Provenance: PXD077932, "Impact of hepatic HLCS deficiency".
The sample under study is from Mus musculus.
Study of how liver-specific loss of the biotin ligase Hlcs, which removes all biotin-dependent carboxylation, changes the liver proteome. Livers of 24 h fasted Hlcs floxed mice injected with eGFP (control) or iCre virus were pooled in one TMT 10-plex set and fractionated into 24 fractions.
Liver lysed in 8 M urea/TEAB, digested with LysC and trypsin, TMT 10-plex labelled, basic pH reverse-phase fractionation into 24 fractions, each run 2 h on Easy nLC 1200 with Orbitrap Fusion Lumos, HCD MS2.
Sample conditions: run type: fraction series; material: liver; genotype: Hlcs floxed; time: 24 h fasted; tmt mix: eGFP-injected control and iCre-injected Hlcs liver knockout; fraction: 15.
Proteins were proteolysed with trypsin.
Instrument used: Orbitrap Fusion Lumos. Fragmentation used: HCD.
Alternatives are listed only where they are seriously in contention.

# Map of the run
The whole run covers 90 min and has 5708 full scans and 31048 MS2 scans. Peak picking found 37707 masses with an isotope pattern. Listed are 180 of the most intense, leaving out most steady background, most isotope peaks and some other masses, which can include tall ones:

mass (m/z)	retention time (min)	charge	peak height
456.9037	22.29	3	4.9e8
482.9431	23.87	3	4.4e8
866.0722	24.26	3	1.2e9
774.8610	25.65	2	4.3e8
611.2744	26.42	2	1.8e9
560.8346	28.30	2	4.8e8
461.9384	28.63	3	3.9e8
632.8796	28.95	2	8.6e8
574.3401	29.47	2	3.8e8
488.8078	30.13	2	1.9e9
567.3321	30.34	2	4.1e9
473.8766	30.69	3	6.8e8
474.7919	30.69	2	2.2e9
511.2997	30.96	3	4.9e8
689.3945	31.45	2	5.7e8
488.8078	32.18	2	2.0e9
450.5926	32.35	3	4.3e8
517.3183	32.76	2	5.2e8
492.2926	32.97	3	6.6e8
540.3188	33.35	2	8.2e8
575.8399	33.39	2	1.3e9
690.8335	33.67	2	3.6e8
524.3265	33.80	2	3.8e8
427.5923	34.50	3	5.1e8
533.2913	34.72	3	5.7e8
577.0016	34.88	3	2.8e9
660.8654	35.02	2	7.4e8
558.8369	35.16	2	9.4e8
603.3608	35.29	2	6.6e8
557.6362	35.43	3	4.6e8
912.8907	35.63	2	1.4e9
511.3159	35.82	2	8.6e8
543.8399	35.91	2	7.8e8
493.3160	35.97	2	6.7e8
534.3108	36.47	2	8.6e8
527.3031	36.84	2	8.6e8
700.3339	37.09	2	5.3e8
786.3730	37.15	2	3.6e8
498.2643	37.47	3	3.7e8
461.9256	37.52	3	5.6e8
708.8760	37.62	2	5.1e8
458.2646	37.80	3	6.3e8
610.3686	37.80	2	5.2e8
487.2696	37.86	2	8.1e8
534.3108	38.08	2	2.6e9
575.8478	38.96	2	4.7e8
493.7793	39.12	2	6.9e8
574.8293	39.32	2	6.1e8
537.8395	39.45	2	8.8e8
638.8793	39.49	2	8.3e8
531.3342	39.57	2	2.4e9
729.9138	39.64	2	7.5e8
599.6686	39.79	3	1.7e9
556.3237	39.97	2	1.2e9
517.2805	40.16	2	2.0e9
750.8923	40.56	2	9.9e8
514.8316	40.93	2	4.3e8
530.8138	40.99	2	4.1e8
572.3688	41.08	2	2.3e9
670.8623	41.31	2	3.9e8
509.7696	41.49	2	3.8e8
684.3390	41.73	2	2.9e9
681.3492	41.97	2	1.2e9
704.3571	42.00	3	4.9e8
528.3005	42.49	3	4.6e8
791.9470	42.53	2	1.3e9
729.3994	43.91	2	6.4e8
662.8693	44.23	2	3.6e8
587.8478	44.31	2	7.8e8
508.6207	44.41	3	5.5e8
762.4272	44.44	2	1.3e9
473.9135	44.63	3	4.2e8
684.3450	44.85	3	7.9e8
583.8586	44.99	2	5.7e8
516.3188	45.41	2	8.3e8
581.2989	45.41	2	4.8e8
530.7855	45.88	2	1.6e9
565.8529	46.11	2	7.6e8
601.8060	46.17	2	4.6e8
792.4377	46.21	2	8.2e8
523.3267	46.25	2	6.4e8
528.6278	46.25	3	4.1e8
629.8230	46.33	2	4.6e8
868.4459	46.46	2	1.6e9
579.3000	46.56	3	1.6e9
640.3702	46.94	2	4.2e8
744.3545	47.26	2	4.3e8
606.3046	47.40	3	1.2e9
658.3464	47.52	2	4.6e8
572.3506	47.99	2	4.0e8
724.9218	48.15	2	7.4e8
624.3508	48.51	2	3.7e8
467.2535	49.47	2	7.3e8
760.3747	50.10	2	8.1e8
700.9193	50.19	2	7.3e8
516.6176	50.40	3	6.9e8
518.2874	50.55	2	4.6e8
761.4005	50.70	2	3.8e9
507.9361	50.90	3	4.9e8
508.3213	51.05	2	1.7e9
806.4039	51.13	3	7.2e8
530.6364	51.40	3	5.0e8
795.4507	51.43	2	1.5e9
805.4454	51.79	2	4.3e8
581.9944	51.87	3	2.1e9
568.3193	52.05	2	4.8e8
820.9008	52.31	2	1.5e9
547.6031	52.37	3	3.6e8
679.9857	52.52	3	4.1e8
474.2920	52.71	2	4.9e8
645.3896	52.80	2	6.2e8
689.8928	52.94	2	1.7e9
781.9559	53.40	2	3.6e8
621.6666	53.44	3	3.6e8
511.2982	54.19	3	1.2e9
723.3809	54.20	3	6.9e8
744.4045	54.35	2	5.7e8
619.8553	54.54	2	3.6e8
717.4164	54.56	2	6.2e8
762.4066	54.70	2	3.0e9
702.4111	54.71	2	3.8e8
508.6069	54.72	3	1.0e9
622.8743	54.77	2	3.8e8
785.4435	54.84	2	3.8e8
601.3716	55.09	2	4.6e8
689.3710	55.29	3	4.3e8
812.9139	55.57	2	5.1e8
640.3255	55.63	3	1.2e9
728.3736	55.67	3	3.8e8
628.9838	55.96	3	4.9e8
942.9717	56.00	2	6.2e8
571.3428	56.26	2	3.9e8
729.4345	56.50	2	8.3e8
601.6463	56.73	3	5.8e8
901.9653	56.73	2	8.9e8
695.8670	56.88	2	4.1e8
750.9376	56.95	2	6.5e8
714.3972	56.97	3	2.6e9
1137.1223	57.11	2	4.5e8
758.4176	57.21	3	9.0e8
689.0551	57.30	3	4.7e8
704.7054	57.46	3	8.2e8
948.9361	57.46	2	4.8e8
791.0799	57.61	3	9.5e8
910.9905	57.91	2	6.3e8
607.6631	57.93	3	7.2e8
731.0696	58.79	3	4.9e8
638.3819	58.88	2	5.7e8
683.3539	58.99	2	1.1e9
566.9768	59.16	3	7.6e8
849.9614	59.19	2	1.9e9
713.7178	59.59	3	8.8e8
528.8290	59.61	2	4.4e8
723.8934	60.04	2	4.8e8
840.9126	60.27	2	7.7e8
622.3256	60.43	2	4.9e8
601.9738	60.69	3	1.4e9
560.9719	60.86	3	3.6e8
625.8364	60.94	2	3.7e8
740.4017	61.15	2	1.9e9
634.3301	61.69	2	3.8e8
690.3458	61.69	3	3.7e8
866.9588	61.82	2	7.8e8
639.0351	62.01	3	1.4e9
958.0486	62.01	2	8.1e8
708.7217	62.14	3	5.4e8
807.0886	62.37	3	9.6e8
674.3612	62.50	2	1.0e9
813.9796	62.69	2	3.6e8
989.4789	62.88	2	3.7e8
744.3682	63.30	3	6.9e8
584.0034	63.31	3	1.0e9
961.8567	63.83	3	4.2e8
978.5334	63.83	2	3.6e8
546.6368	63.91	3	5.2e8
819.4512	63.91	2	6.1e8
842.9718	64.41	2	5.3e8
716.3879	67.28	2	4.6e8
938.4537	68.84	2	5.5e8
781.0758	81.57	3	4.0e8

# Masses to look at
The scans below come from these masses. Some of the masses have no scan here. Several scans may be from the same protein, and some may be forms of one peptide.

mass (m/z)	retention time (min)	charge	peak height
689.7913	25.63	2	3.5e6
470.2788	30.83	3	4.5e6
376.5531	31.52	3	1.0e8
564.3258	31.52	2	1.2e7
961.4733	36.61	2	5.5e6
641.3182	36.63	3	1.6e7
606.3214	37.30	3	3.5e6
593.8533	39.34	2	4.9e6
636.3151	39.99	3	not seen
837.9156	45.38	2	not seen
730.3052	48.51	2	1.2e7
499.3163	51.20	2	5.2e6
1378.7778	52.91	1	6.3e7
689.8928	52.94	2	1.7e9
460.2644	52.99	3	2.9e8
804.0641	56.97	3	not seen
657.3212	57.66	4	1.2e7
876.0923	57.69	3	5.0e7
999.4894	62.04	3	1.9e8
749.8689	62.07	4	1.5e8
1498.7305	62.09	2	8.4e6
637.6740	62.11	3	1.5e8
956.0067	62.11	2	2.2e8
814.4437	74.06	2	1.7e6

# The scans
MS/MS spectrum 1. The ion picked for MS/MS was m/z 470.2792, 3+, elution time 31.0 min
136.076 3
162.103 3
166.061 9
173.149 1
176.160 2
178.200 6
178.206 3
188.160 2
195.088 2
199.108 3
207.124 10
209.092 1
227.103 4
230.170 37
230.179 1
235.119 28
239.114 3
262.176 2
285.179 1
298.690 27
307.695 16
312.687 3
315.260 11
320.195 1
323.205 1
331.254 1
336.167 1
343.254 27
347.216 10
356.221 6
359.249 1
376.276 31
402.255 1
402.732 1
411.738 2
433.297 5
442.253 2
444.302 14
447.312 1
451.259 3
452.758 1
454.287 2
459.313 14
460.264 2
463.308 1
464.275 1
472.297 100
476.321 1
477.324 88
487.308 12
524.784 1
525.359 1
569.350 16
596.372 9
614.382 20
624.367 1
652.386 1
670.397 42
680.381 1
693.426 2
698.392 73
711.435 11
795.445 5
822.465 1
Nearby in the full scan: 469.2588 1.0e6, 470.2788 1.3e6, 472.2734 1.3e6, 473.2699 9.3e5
Labelled peaks: {"y(1)": 376.276, "y(2)": 477.324, "y(3)": 614.382, "y(3)++": 307.695, "y(4)": 711.435, "y(4)++": 356.221, "b(1)": 343.254, "b(2)": 472.297, "b(3)": 569.350, "b(4)": 698.392, "b(5)": 795.445, "y(1)-NH3": 359.249, "y(2)-H2O": 459.313, "y(3)-H2O": 596.372, "y(3)-H2O++": 298.690, "y(4)-H2O": 693.426, "y(4)-H2O++": 347.216, "y(5)-H2O": 822.465, "y(5)-H2O++": 411.738, "y(6)-H2O++": 460.264, "y(7)-H2O++": 524.784, "b(2)-H2O": 454.287, "b(4)-H2O": 680.381, "a(1)": 315.260, "a(2)": 444.302, "a(4)": 670.397, "p-H2O+++": 464.275, "int EP-CO": 199.108, "int PH-CO": 207.124, "int EP-H2O": 209.092, "int EP": 227.103, "int PH": 235.119, "int HT": 239.114, "int PHT": 336.167, "cleaved tag": 230.170}
Call: (+229.16)-LEPEPHTK(+229.16)
Est. probability: 99%

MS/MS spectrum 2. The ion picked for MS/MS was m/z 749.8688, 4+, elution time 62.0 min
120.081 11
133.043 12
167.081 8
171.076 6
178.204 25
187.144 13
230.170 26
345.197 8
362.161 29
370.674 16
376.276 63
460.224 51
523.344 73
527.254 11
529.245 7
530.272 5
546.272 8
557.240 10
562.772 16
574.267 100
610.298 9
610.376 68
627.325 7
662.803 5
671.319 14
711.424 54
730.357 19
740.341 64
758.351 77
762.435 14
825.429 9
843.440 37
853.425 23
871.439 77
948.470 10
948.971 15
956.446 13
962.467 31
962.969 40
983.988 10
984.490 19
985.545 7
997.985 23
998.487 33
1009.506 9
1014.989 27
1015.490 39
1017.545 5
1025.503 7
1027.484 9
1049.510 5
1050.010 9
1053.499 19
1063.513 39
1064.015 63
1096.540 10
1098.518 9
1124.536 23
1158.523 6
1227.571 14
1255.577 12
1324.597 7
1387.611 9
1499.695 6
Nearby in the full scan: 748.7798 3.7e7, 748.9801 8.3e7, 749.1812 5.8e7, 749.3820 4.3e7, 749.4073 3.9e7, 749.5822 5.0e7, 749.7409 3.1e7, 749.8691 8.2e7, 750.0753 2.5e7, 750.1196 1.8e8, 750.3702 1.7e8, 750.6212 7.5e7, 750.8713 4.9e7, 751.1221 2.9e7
Labelled peaks: {"y(1)": 376.276, "y(2)": 523.344, "y(3)": 610.376, "y(4)": 711.424, "y(11)": 1499.695, "y(15)++": 1014.989, "b(1)": 345.197, "b(2)": 460.224, "b(3)": 574.267, "b(4)": 671.319, "b(5)": 758.351, "b(6)": 871.439, "b(15)++": 962.467, "b(16)++": 997.985, "b(17)++": 1063.513, "y(6)-H2O": 984.490, "b(3)-NH3": 557.240, "b(5)-H2O": 740.341, "b(6)-H2O": 853.425, "a(3)": 546.272, "a(5)": 730.357, "a(6)": 843.440, "int PFER": 530.272, "int PPFER": 627.325, "imm. F": 120.081, "imm. C(cam)": 133.043, "cleaved tag": 230.170, "b(15)++ M+1": 962.969, "b(16)++ M+1": 998.487, "y(15)++ M+1": 1015.490, "b(17)++ M+1": 1064.015}
Call: (+229.16)-DDNPSLPPFERPEAEAMC(+57.02)TSFK(+229.16)
Est. probability: 99%

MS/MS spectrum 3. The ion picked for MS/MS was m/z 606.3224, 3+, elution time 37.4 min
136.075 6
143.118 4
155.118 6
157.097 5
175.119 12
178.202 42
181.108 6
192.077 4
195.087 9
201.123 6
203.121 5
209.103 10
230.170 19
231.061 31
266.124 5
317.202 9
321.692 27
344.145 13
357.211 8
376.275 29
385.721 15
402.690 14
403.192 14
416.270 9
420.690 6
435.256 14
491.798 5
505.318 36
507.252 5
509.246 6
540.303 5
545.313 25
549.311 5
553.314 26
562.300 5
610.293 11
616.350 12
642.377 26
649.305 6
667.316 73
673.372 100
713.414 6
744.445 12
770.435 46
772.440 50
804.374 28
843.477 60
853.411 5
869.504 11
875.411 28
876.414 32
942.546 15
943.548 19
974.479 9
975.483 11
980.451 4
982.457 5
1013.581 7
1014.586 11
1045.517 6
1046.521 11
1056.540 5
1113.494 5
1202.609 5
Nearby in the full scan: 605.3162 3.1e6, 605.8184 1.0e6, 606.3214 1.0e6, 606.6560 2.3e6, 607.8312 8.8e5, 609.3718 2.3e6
Labelled peaks: {"y(1)": 175.119, "y(4)": 509.246, "y(5)": 610.293, "y(6)": 667.316, "y(7)": 804.374, "y(7)++": 402.690, "y(8)": 875.411, "y(9)": 974.479, "y(10)": 1045.517, "b(1)": 317.202, "b(2)": 416.270, "b(3)": 545.313, "b(4)": 616.350, "b(5)": 673.372, "b(6)": 772.440, "b(7)": 843.477, "b(8)": 942.546, "b(9)": 1013.581, "y(6)-H2O": 649.305, "a(6)": 744.445, "int GV": 157.097, "int AH-CO": 181.108, "int HG": 195.087, "int AH": 209.103, "int AHG": 266.124, "imm. Y": 136.075, "cleaved tag": 230.170, "y(7)++ M+1": 403.192, "y(9) M+1": 975.483}
Call: (+229.16)-SVEAGVAVAHGTYGNR
Est. probability: 99%

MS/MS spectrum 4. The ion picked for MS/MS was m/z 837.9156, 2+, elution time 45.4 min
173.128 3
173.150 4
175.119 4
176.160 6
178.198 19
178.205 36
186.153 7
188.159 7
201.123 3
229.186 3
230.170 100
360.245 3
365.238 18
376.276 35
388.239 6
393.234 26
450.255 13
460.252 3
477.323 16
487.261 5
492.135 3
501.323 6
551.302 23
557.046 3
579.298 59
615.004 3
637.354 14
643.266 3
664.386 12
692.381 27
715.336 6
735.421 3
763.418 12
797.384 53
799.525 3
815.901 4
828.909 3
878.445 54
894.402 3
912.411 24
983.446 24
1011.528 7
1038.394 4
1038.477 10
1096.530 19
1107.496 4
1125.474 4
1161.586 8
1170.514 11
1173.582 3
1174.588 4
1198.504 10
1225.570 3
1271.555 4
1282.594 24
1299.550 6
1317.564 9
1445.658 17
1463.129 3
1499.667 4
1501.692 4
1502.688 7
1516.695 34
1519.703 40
Labelled peaks: {"y(1)": 376.276, "y(2)": 477.323, "y(3)": 637.354, "y(4)": 797.384, "y(5)": 912.411, "y(6)": 983.446, "y(7)": 1096.530, "y(8)": 1225.570, "y(9)": 1282.594, "b(1)": 393.234, "b(2)": 450.255, "b(3)": 579.298, "b(4)": 692.381, "b(5)": 763.418, "b(6)": 878.445, "b(7)": 1038.477, "b(8)": 1198.504, "b(9)": 1299.550, "y(5)-H2O": 894.402, "a(1)": 365.238, "a(3)": 551.302, "a(4)": 664.386, "a(5)": 735.421, "a(8)": 1170.514, "a(9)": 1271.555, "p-H2O++": 828.909, "cleaved tag": 230.170}
Call: (+229.16)-YGELADC(+57.02)C(+57.02)TK(+229.16)
Est. probability: 99%

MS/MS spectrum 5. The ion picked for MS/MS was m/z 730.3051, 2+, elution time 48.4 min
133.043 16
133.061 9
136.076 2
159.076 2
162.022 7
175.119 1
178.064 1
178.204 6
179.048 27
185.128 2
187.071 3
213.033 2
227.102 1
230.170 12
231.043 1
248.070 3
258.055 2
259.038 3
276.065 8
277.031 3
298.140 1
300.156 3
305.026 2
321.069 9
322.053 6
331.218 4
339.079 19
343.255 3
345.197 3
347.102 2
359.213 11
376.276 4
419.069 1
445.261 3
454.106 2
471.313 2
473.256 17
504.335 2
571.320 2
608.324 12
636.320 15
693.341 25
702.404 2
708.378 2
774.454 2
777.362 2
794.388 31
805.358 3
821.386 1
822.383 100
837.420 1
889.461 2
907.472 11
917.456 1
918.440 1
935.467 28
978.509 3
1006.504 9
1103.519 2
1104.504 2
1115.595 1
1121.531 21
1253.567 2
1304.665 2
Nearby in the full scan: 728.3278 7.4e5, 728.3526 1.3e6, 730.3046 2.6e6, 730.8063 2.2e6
Labelled peaks: {"y(1)": 179.048, "y(2)": 339.079, "y(3)": 454.106, "b(1)": 359.213, "b(2)": 473.256, "b(3)": 636.320, "b(4)": 693.341, "b(5)": 822.383, "b(6)": 935.467, "b(7)": 1006.504, "b(8)": 1121.531, "y(2)-H2O": 321.069, "b(5)-NH3": 805.358, "b(6)-H2O": 917.456, "b(6)-NH3": 918.440, "b(8)-H2O": 1103.519, "b(8)-NH3": 1104.504, "a(1)": 331.218, "a(2)": 445.261, "a(3)": 608.324, "a(5)": 794.388, "a(6)": 907.472, "a(7)": 978.509, "int GE-CO": 159.076, "int LA": 185.128, "int GE": 187.071, "int DC(+57.02)-CO": 248.070, "int DC(+57.02)": 276.065, "int GEL": 300.156, "int ADC(+57.02)": 347.102, "imm. C(cam)": 133.043, "imm. Y": 136.076, "cleaved tag": 230.170}
Call: (+229.16)-ENYGELADC(+57.02)C(+57.02)
Est. probability: 99%

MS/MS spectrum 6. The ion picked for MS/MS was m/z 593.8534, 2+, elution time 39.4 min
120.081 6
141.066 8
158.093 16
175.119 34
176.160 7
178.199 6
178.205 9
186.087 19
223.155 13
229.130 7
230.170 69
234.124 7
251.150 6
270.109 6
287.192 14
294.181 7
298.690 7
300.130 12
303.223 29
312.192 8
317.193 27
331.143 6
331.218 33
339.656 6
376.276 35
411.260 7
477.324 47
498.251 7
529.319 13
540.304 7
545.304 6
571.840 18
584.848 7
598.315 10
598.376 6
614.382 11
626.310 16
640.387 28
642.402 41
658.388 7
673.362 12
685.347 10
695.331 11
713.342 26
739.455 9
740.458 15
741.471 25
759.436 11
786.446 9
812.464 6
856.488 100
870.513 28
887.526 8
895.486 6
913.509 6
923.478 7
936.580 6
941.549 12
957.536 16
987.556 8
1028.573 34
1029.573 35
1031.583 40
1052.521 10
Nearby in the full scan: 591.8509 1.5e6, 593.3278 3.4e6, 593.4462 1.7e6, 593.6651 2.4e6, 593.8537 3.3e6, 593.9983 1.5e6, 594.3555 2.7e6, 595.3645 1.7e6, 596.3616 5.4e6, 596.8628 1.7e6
Labelled peaks: {"y(1)": 175.119, "y(3)": 317.193, "y(5)": 545.304, "y(6)": 658.388, "y(7)": 759.436, "y(8)": 856.488, "b(1)": 331.218, "b(3)": 529.319, "b(4)": 642.402, "b(5)": 741.471, "b(6)": 870.513, "b(7)": 941.549, "y(1)-NH3": 158.093, "y(2)-NH3": 229.130, "a(1)": 303.223, "p-H2O++": 584.848, "int PTL-H2O": 294.181, "int PTL": 312.192, "int PTLV": 411.260, "int PTLVE": 540.304, "cleaved tag": 230.170}
Call: (+229.16)-TPTLVEAAR
Est. probability: 99%

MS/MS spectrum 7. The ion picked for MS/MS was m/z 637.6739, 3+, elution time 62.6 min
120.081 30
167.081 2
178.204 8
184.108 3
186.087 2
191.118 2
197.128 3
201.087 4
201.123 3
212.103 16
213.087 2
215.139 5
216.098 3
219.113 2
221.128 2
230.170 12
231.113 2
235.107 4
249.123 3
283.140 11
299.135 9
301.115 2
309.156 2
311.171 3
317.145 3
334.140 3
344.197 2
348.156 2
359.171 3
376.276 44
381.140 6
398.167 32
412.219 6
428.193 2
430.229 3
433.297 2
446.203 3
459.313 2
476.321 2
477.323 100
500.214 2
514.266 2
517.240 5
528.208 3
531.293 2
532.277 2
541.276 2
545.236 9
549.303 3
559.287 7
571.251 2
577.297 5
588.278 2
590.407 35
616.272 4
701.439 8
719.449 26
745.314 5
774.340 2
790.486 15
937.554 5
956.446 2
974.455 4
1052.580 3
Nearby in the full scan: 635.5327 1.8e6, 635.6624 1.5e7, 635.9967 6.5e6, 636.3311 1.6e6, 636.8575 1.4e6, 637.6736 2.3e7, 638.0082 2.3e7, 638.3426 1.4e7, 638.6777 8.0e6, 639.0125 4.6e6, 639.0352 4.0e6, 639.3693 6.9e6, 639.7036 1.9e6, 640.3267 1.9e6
Labelled peaks: {"y(1)": 376.276, "y(2)": 477.323, "y(3)": 590.407, "y(4)": 719.449, "y(5)": 790.486, "y(6)": 937.554, "y(7)": 1052.580, "b(2)": 201.123, "b(4)": 430.229, "b(5)": 577.297, "b(9)": 974.455, "y(2)-H2O": 459.313, "y(4)-H2O": 701.439, "b(3)-H2O": 311.171, "b(4)-H2O": 412.219, "b(5)-H2O": 559.287, "b(9)-H2O": 956.446, "a(5)": 549.303, "int PN-CO": 184.108, "int NA": 186.087, "int FA-CO": 191.118, "int IT-H2O": 197.128, "int AE": 201.087, "int PN": 212.103, "int IT": 215.139, "int SQ": 216.098, "int FA": 219.113, "int TF-CO": 221.128, "int TF-H2O": 231.113, "int TF": 249.123, "int PNA": 283.140, "int SQT-H2O": 299.135, "int NAD": 301.115, "int SQT": 317.145, "int ADF": 334.140, "int FAE": 348.156, "int FPN": 359.171, "int PNAD": 398.167, "int PNADF": 545.236, "int PNADFA": 616.272, "imm. F": 120.081, "cleaved tag": 230.170}
Call: LSQTFPNADFAEITK(+229.16)
Est. probability: 99%

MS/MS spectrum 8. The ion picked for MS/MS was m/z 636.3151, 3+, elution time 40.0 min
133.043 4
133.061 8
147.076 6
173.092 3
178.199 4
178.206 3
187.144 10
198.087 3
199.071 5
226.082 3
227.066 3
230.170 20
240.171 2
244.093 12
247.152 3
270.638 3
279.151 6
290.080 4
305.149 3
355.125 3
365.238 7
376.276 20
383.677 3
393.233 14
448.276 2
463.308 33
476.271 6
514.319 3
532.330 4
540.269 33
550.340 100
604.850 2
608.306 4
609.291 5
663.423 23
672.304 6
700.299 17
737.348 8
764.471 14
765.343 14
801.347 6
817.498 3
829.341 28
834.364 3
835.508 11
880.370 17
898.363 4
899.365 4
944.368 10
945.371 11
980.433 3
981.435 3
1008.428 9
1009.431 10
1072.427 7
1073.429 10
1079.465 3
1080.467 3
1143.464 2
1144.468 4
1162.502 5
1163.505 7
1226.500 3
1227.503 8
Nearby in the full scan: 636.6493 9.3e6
Labelled peaks: {"y(1)": 376.276, "y(2)": 463.308, "y(3)": 550.340, "y(4)": 663.423, "y(5)": 764.471, "y(6)": 835.508, "b(1)": 393.233, "b(2)": 540.269, "b(3)": 700.299, "b(4)": 829.341, "b(5)": 944.368, "b(6)": 1072.427, "b(7)": 1143.464, "y(3)-H2O": 532.330, "y(6)-H2O": 817.498, "b(2)-CH4SO": 476.271, "b(4)-CH4SO": 765.343, "b(5)-CH4SO": 880.370, "b(6)-CH4SO": 1008.428, "b(7)-CH4SO": 1079.465, "b(8)-H2O": 1226.500, "a(1)": 365.238, "a(3)": 672.304, "a(4)": 801.347, "int AT": 173.092, "int N(+0.98)Q": 244.093, "int C(+57.02)E": 290.080, "imm. C(cam)": 133.043, "cleaved tag": 230.170, "b(5) M+1": 945.371, "b(6)-CH4SO M+1": 1009.431, "b(7)-CH4SO M+1": 1080.467}
Call: (+229.16)-YM(+15.99)C(+57.02)EN(+0.98)QATISSK(+229.16)
Est. probability: 98%

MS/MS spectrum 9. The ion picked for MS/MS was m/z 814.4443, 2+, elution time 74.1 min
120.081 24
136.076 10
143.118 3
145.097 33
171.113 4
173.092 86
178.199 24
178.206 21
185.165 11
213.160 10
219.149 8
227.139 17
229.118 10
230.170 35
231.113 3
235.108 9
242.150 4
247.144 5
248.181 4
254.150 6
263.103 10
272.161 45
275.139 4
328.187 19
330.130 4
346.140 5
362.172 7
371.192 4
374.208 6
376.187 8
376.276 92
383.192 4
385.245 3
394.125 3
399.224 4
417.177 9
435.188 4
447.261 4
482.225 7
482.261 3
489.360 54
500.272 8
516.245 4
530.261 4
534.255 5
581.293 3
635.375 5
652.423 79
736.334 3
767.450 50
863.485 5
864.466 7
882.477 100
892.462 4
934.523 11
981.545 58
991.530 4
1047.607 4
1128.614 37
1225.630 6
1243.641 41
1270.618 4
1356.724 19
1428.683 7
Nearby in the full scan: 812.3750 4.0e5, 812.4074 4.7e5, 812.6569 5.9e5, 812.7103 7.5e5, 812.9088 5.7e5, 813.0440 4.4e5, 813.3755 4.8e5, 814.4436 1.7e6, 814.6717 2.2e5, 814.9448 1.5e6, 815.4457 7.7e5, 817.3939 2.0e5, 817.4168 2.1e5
Labelled peaks: {"y(1)": 376.276, "y(2)": 489.360, "y(3)": 652.423, "y(4)": 767.450, "y(5)": 882.477, "y(6)": 981.545, "y(7)": 1128.614, "y(8)": 1243.641, "y(9)": 1356.724, "b(2)": 173.092, "b(3)": 272.161, "b(4)": 385.245, "b(5)": 500.272, "y(5)-H2O": 864.466, "y(8)-H2O": 1225.630, "b(3)-H2O": 254.150, "b(5)-H2O": 482.261, "a(2)": 145.097, "int AV-CO": 143.118, "int AV": 171.113, "int VL-CO": 185.165, "int VL": 213.160, "int FV-CO": 219.149, "int LD": 229.118, "int DF-CO": 235.108, "int FV": 247.144, "int DF": 263.103, "int VLD": 328.187, "int VDD": 330.130, "int DFV": 362.172, "int LDF": 376.187, "int DDY": 394.125, "int AVLD": 399.224, "imm. F": 120.081, "imm. Y": 136.076, "cleaved tag": 230.170}
Call: TAVLDFVDDYLK(+229.16)
Est. probability: 99%

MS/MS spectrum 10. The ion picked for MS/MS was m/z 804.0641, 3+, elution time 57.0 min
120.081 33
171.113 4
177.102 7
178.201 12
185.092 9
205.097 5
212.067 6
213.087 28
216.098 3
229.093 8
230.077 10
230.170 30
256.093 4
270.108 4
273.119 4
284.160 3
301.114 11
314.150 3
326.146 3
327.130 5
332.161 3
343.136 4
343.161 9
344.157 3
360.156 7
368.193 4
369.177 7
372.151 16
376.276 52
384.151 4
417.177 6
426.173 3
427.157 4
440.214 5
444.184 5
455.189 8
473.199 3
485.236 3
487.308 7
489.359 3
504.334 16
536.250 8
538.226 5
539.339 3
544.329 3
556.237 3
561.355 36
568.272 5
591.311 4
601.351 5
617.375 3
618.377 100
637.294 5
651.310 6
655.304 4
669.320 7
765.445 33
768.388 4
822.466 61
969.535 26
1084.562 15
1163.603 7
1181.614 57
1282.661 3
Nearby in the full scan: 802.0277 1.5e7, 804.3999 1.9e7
Labelled peaks: {"y(1)": 376.276, "y(2)": 504.334, "y(3)": 561.355, "y(4)": 618.377, "y(5)": 765.445, "y(6)": 822.466, "y(7)": 969.535, "y(8)": 1084.562, "y(9)": 1181.614, "y(9)++": 591.311, "y(10)": 1282.661, "b(2)": 171.113, "b(4)": 343.161, "b(6)": 485.236, "y(2)-NH3": 487.308, "y(3)-NH3": 544.329, "y(4)-NH3": 601.351, "y(9)-H2O": 1163.603, "b(7)-H2O": 568.272, "b(8)-H2O": 669.320, "b(9)-H2O": 768.388, "int FG-CO": 177.102, "int PD-CO": 185.092, "int FG": 205.097, "int PD": 213.087, "int NT": 216.098, "int NN": 229.093, "int GGD": 230.077, "int GGDA": 301.114, "int NNN": 343.136, "int PDF": 360.156, "int PDFG": 417.177, "int NNNT": 444.184, "imm. F": 120.081, "cleaved tag": 230.170}
Call: IGGDAATTVNNNTPDFGFGGQK(+229.16)
Est. probability: 99%

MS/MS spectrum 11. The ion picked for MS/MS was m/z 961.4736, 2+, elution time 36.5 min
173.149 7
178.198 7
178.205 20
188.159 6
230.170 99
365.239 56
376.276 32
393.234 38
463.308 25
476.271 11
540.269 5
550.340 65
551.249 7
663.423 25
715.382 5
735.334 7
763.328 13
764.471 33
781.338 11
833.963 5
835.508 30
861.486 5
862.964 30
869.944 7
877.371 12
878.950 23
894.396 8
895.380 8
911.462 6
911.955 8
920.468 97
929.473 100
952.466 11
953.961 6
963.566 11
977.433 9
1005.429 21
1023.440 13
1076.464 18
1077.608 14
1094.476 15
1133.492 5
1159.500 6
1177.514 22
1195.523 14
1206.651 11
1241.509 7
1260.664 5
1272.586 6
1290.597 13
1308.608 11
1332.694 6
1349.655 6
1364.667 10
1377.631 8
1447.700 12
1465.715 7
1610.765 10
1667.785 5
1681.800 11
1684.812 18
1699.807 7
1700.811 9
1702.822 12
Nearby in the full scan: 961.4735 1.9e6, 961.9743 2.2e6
Relative to scan 8, the neutral mass is about 15.01 Da heavier. Shared peaks include that scan's b(1), y(1), y(2), y(3), y(4), y(5) and y(6).
Labelled peaks: {"y(1)": 376.276, "y(2)": 463.308, "y(3)": 550.340, "y(4)": 663.423, "y(5)": 764.471, "y(6)": 835.508, "y(7)": 963.566, "y(8)": 1077.608, "y(9)": 1206.651, "b(1)": 393.234, "y(10)-NH3": 1349.655, "b(8)-H2O": 1241.509, "a(1)": 365.239, "p-H2O++": 952.466, "cleaved tag": 230.170}
Call: (+229.16)-YM(+31.99)C(+57.02)ENQATISSK(+229.16)
Est. probability: 90%

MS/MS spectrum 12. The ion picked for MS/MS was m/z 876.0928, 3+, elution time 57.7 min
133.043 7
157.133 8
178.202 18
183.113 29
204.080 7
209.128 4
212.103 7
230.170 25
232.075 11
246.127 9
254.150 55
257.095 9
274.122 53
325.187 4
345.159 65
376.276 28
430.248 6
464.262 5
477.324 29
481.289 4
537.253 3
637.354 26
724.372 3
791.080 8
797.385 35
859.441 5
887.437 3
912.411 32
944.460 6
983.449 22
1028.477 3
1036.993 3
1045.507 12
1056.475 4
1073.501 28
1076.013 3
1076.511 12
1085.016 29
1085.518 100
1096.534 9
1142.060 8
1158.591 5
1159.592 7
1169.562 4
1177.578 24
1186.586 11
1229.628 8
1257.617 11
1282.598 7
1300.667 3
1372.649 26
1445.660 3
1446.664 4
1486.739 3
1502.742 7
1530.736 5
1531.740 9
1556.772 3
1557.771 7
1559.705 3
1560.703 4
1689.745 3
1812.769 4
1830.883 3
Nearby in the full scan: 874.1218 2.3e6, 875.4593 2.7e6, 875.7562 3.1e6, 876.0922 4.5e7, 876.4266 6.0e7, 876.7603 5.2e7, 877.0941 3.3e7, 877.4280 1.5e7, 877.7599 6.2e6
Relative to scan 4, the neutral mass is about 951.44 Da heavier. Recurring here: scan 4's y(1), y(2), y(3), y(4), y(5), y(6), y(7) and y(9). Shifted by that mass: scan 4's b(3) to 1530.736 (b(13) here).
Labelled peaks: {"y(1)": 376.276, "y(2)": 477.324, "y(3)": 637.354, "y(4)": 797.385, "y(5)": 912.411, "y(6)": 983.449, "y(7)": 1096.534, "y(9)": 1282.598, "y(10)": 1445.660, "y(11)": 1559.705, "y(16)++": 1085.016, "b(2)": 274.122, "b(3)": 345.159, "b(13)": 1530.736, "y(16)-H2O++": 1076.013, "y(16)-NH3++": 1076.511, "a(2)": 246.127, "a(13)": 1502.742, "int C(+57.02)A-CO": 204.080, "int PN": 212.103, "int C(+57.02)A": 232.075, "int IPN": 325.187, "int PNLR": 481.289, "int PNLREN": 724.372, "imm. C(cam)": 133.043, "cleaved tag": 230.170, "y(10) M+1": 1446.664, "b(13) M+1": 1531.740, "y(11) M+1": 1560.703}
Call: LC(+57.02)AIPNLRENYGELADC(+57.02)C(+57.02)TK(+229.16)
Est. probability: 99%

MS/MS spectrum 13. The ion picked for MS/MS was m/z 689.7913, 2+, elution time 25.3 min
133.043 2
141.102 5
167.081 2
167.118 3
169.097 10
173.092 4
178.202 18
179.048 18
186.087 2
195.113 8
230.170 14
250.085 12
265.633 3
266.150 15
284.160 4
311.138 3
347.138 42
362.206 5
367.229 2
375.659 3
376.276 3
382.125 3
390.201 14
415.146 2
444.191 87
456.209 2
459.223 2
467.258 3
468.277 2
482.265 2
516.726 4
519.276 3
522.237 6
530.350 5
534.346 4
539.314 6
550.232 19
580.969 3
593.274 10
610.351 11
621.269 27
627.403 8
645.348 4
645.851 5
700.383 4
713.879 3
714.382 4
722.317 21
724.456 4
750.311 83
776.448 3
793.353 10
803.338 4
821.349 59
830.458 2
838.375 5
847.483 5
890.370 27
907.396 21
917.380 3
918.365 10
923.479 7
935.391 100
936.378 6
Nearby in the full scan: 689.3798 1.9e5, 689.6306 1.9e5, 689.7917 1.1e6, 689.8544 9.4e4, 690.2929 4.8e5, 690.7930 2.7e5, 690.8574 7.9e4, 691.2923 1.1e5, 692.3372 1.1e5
Labelled peaks: {"y(1)": 179.048, "y(2)": 250.085, "y(3)": 347.138, "y(4)": 444.191, "b(1)": 390.201, "b(2)": 550.232, "b(3)": 621.269, "b(4)": 750.311, "b(5)": 821.349, "b(6)": 935.391, "b(5)-H2O": 803.338, "b(6)-H2O": 917.380, "b(6)-NH3": 918.365, "a(1)": 362.206, "a(2)": 522.237, "a(3)": 593.274, "a(4)": 722.317, "a(5)": 793.353, "a(6)": 907.396, "int PA-CO": 141.102, "int PP-CO": 167.118, "int PA": 169.097, "int AN": 186.087, "int PP": 195.113, "int PPA": 266.150, "imm. C(cam)": 133.043, "cleaved tag": 230.170}
Call: (+229.16)-C(+57.02)C(+57.02)AEANPPAC(+57.02)
Est. probability: 99%

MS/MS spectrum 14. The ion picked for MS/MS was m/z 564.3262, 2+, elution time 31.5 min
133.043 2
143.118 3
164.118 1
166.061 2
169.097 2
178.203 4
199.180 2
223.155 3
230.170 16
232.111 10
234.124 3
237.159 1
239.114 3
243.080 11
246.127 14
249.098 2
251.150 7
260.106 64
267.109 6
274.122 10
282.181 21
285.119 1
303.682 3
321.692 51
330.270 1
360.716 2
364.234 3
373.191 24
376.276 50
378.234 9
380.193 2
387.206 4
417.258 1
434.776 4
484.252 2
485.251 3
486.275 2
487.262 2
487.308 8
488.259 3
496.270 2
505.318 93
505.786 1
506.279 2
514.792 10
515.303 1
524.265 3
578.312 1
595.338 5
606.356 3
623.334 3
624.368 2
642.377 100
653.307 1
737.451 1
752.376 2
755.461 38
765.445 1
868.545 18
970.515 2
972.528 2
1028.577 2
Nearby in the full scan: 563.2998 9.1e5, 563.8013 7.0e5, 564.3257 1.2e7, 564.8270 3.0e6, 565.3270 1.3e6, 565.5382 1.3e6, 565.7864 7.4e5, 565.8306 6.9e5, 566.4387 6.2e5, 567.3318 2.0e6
Labelled peaks: {"y(1)": 376.276, "y(2)": 505.318, "y(3)": 642.377, "y(4)": 755.461, "y(4)++": 378.234, "y(5)": 868.545, "y(5)++": 434.776, "y(6)": 1028.577, "y(6)++": 514.792, "b(2)": 260.106, "b(3)": 373.191, "b(4)": 486.275, "b(5)": 623.334, "b(6)": 752.376, "y(2)-H2O": 487.308, "y(3)-H2O": 624.368, "y(4)-H2O": 737.451, "y(6)-H2O++": 505.786, "y(6)-NH3++": 506.279, "a(2)": 232.111, "a(5)": 595.338, "int LH-CO": 223.155, "int HE-CO": 239.114, "int C(+57.02)L-CO": 246.127, "int HE-H2O": 249.098, "int LH": 251.150, "int HE": 267.109, "int C(+57.02)L": 274.122, "int LLH": 364.234, "int LHE": 380.193, "int C(+57.02)LL": 387.206, "int C(+57.02)LLH": 524.265, "imm. C(cam)": 133.043, "cleaved tag": 230.170}
Call: VC(+57.02)LLHEK(+229.16)
Est. probability: 99%

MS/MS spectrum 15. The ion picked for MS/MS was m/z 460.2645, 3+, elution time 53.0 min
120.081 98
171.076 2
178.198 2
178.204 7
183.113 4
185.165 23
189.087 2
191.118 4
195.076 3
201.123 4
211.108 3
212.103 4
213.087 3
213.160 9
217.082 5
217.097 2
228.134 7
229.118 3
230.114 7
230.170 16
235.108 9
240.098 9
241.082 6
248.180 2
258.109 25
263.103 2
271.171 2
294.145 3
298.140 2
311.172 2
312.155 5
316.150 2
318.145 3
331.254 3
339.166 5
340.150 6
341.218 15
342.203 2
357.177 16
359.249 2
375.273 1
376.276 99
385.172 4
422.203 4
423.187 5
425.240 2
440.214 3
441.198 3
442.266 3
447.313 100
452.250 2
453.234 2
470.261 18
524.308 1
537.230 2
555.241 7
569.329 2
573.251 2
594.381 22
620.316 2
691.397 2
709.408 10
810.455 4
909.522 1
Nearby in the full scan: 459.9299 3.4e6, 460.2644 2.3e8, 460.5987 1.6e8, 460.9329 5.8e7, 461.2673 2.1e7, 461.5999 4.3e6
Labelled peaks: {"y(1)": 376.276, "y(2)": 447.313, "y(3)": 594.381, "y(4)": 709.408, "y(5)": 810.455, "y(6)": 909.522, "b(2)": 213.160, "b(3)": 341.218, "b(4)": 470.261, "b(5)": 569.329, "y(1)-NH3": 359.249, "y(4)-H2O": 691.397, "b(4)-H2O": 452.250, "b(4)-NH3": 453.234, "a(2)": 185.165, "a(4)": 442.266, "int VT-H2O": 183.113, "int TD-CO": 189.087, "int VT": 201.123, "int EV-H2O": 211.108, "int TD": 217.082, "int VQ": 228.134, "int EV": 229.118, "int QE-CO": 230.114, "int DF-CO": 235.108, "int QE-H2O": 240.098, "int QE": 258.109, "int DF": 263.103, "int VTD-H2O": 298.140, "int VTD": 316.150, "int VQE-H2O": 339.166, "int VQE": 357.177, "imm. F": 120.081, "cleaved tag": 230.170}
Call: LVQEVTDFAK(+229.16)
Est. probability: 99%

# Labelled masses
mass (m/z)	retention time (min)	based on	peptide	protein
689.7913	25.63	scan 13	(+229.16)-C(+57.02)C(+57.02)AEANPPAC(+57.02)	Alb
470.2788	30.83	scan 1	(+229.16)-LEPEPHTK(+229.16)	Stx18
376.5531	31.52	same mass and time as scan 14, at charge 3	VC(+57.02)LLHEK(+229.16)	Alb
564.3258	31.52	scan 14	VC(+57.02)LLHEK(+229.16)	Alb
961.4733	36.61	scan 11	(+229.16)-YM(+31.99)C(+57.02)ENQATISSK(+229.16)	Alb
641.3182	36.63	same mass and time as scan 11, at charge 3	(+229.16)-YM(+31.99)C(+57.02)ENQATISSK(+229.16)	Alb
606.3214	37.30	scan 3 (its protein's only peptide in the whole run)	(+229.16)-SVEAGVAVAHGTYGNR	Dtd2 (rests on one peptide)
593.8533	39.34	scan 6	(+229.16)-TPTLVEAAR	Alb
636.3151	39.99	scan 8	(+229.16)-YM(+15.99)C(+57.02)EN(+0.98)QATISSK(+229.16)	Alb
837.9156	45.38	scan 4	(+229.16)-YGELADC(+57.02)C(+57.02)TK(+229.16)	Alb
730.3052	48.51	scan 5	(+229.16)-ENYGELADC(+57.02)C(+57.02)	Alb
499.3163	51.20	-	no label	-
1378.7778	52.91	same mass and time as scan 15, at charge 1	LVQEVTDFAK(+229.16)	Alb
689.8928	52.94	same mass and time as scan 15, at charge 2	LVQEVTDFAK(+229.16)	Alb
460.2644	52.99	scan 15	LVQEVTDFAK(+229.16)	Alb
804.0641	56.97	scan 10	IGGDAATTVNNNTPDFGFGGQK(+229.16)	Khsrp
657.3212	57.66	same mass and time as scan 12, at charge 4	LC(+57.02)AIPNLRENYGELADC(+57.02)C(+57.02)TK(+229.16)	Alb
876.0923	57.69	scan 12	LC(+57.02)AIPNLRENYGELADC(+57.02)C(+57.02)TK(+229.16)	Alb
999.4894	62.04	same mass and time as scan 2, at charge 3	(+229.16)-DDNPSLPPFERPEAEAMC(+57.02)TSFK(+229.16)	Alb
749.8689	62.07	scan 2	(+229.16)-DDNPSLPPFERPEAEAMC(+57.02)TSFK(+229.16)	Alb
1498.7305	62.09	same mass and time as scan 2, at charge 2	(+229.16)-DDNPSLPPFERPEAEAMC(+57.02)TSFK(+229.16)	Alb
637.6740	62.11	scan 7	LSQTFPNADFAEITK(+229.16)	Alb
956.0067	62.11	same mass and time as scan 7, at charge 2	LSQTFPNADFAEITK(+229.16)	Alb
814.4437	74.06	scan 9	TAVLDFVDDYLK(+229.16)	Stx18

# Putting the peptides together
- Scans 1 and 9: 2 peptides of Syntaxin-18 (Stx18, Q8VDS8). These scans cover residues 132-143 and 169-176 of its 334 residues.
- Scans 2, 4, 5, 6, 7, 8, 11, 12, 13, 14 and 15: 10 peptides of Albumin (Alb, P07724). These scans cover residues 66-75, 98-117, 131-152, 243-257, 287-298, 384-393, 444-452 and 484-490 of its 608 residues.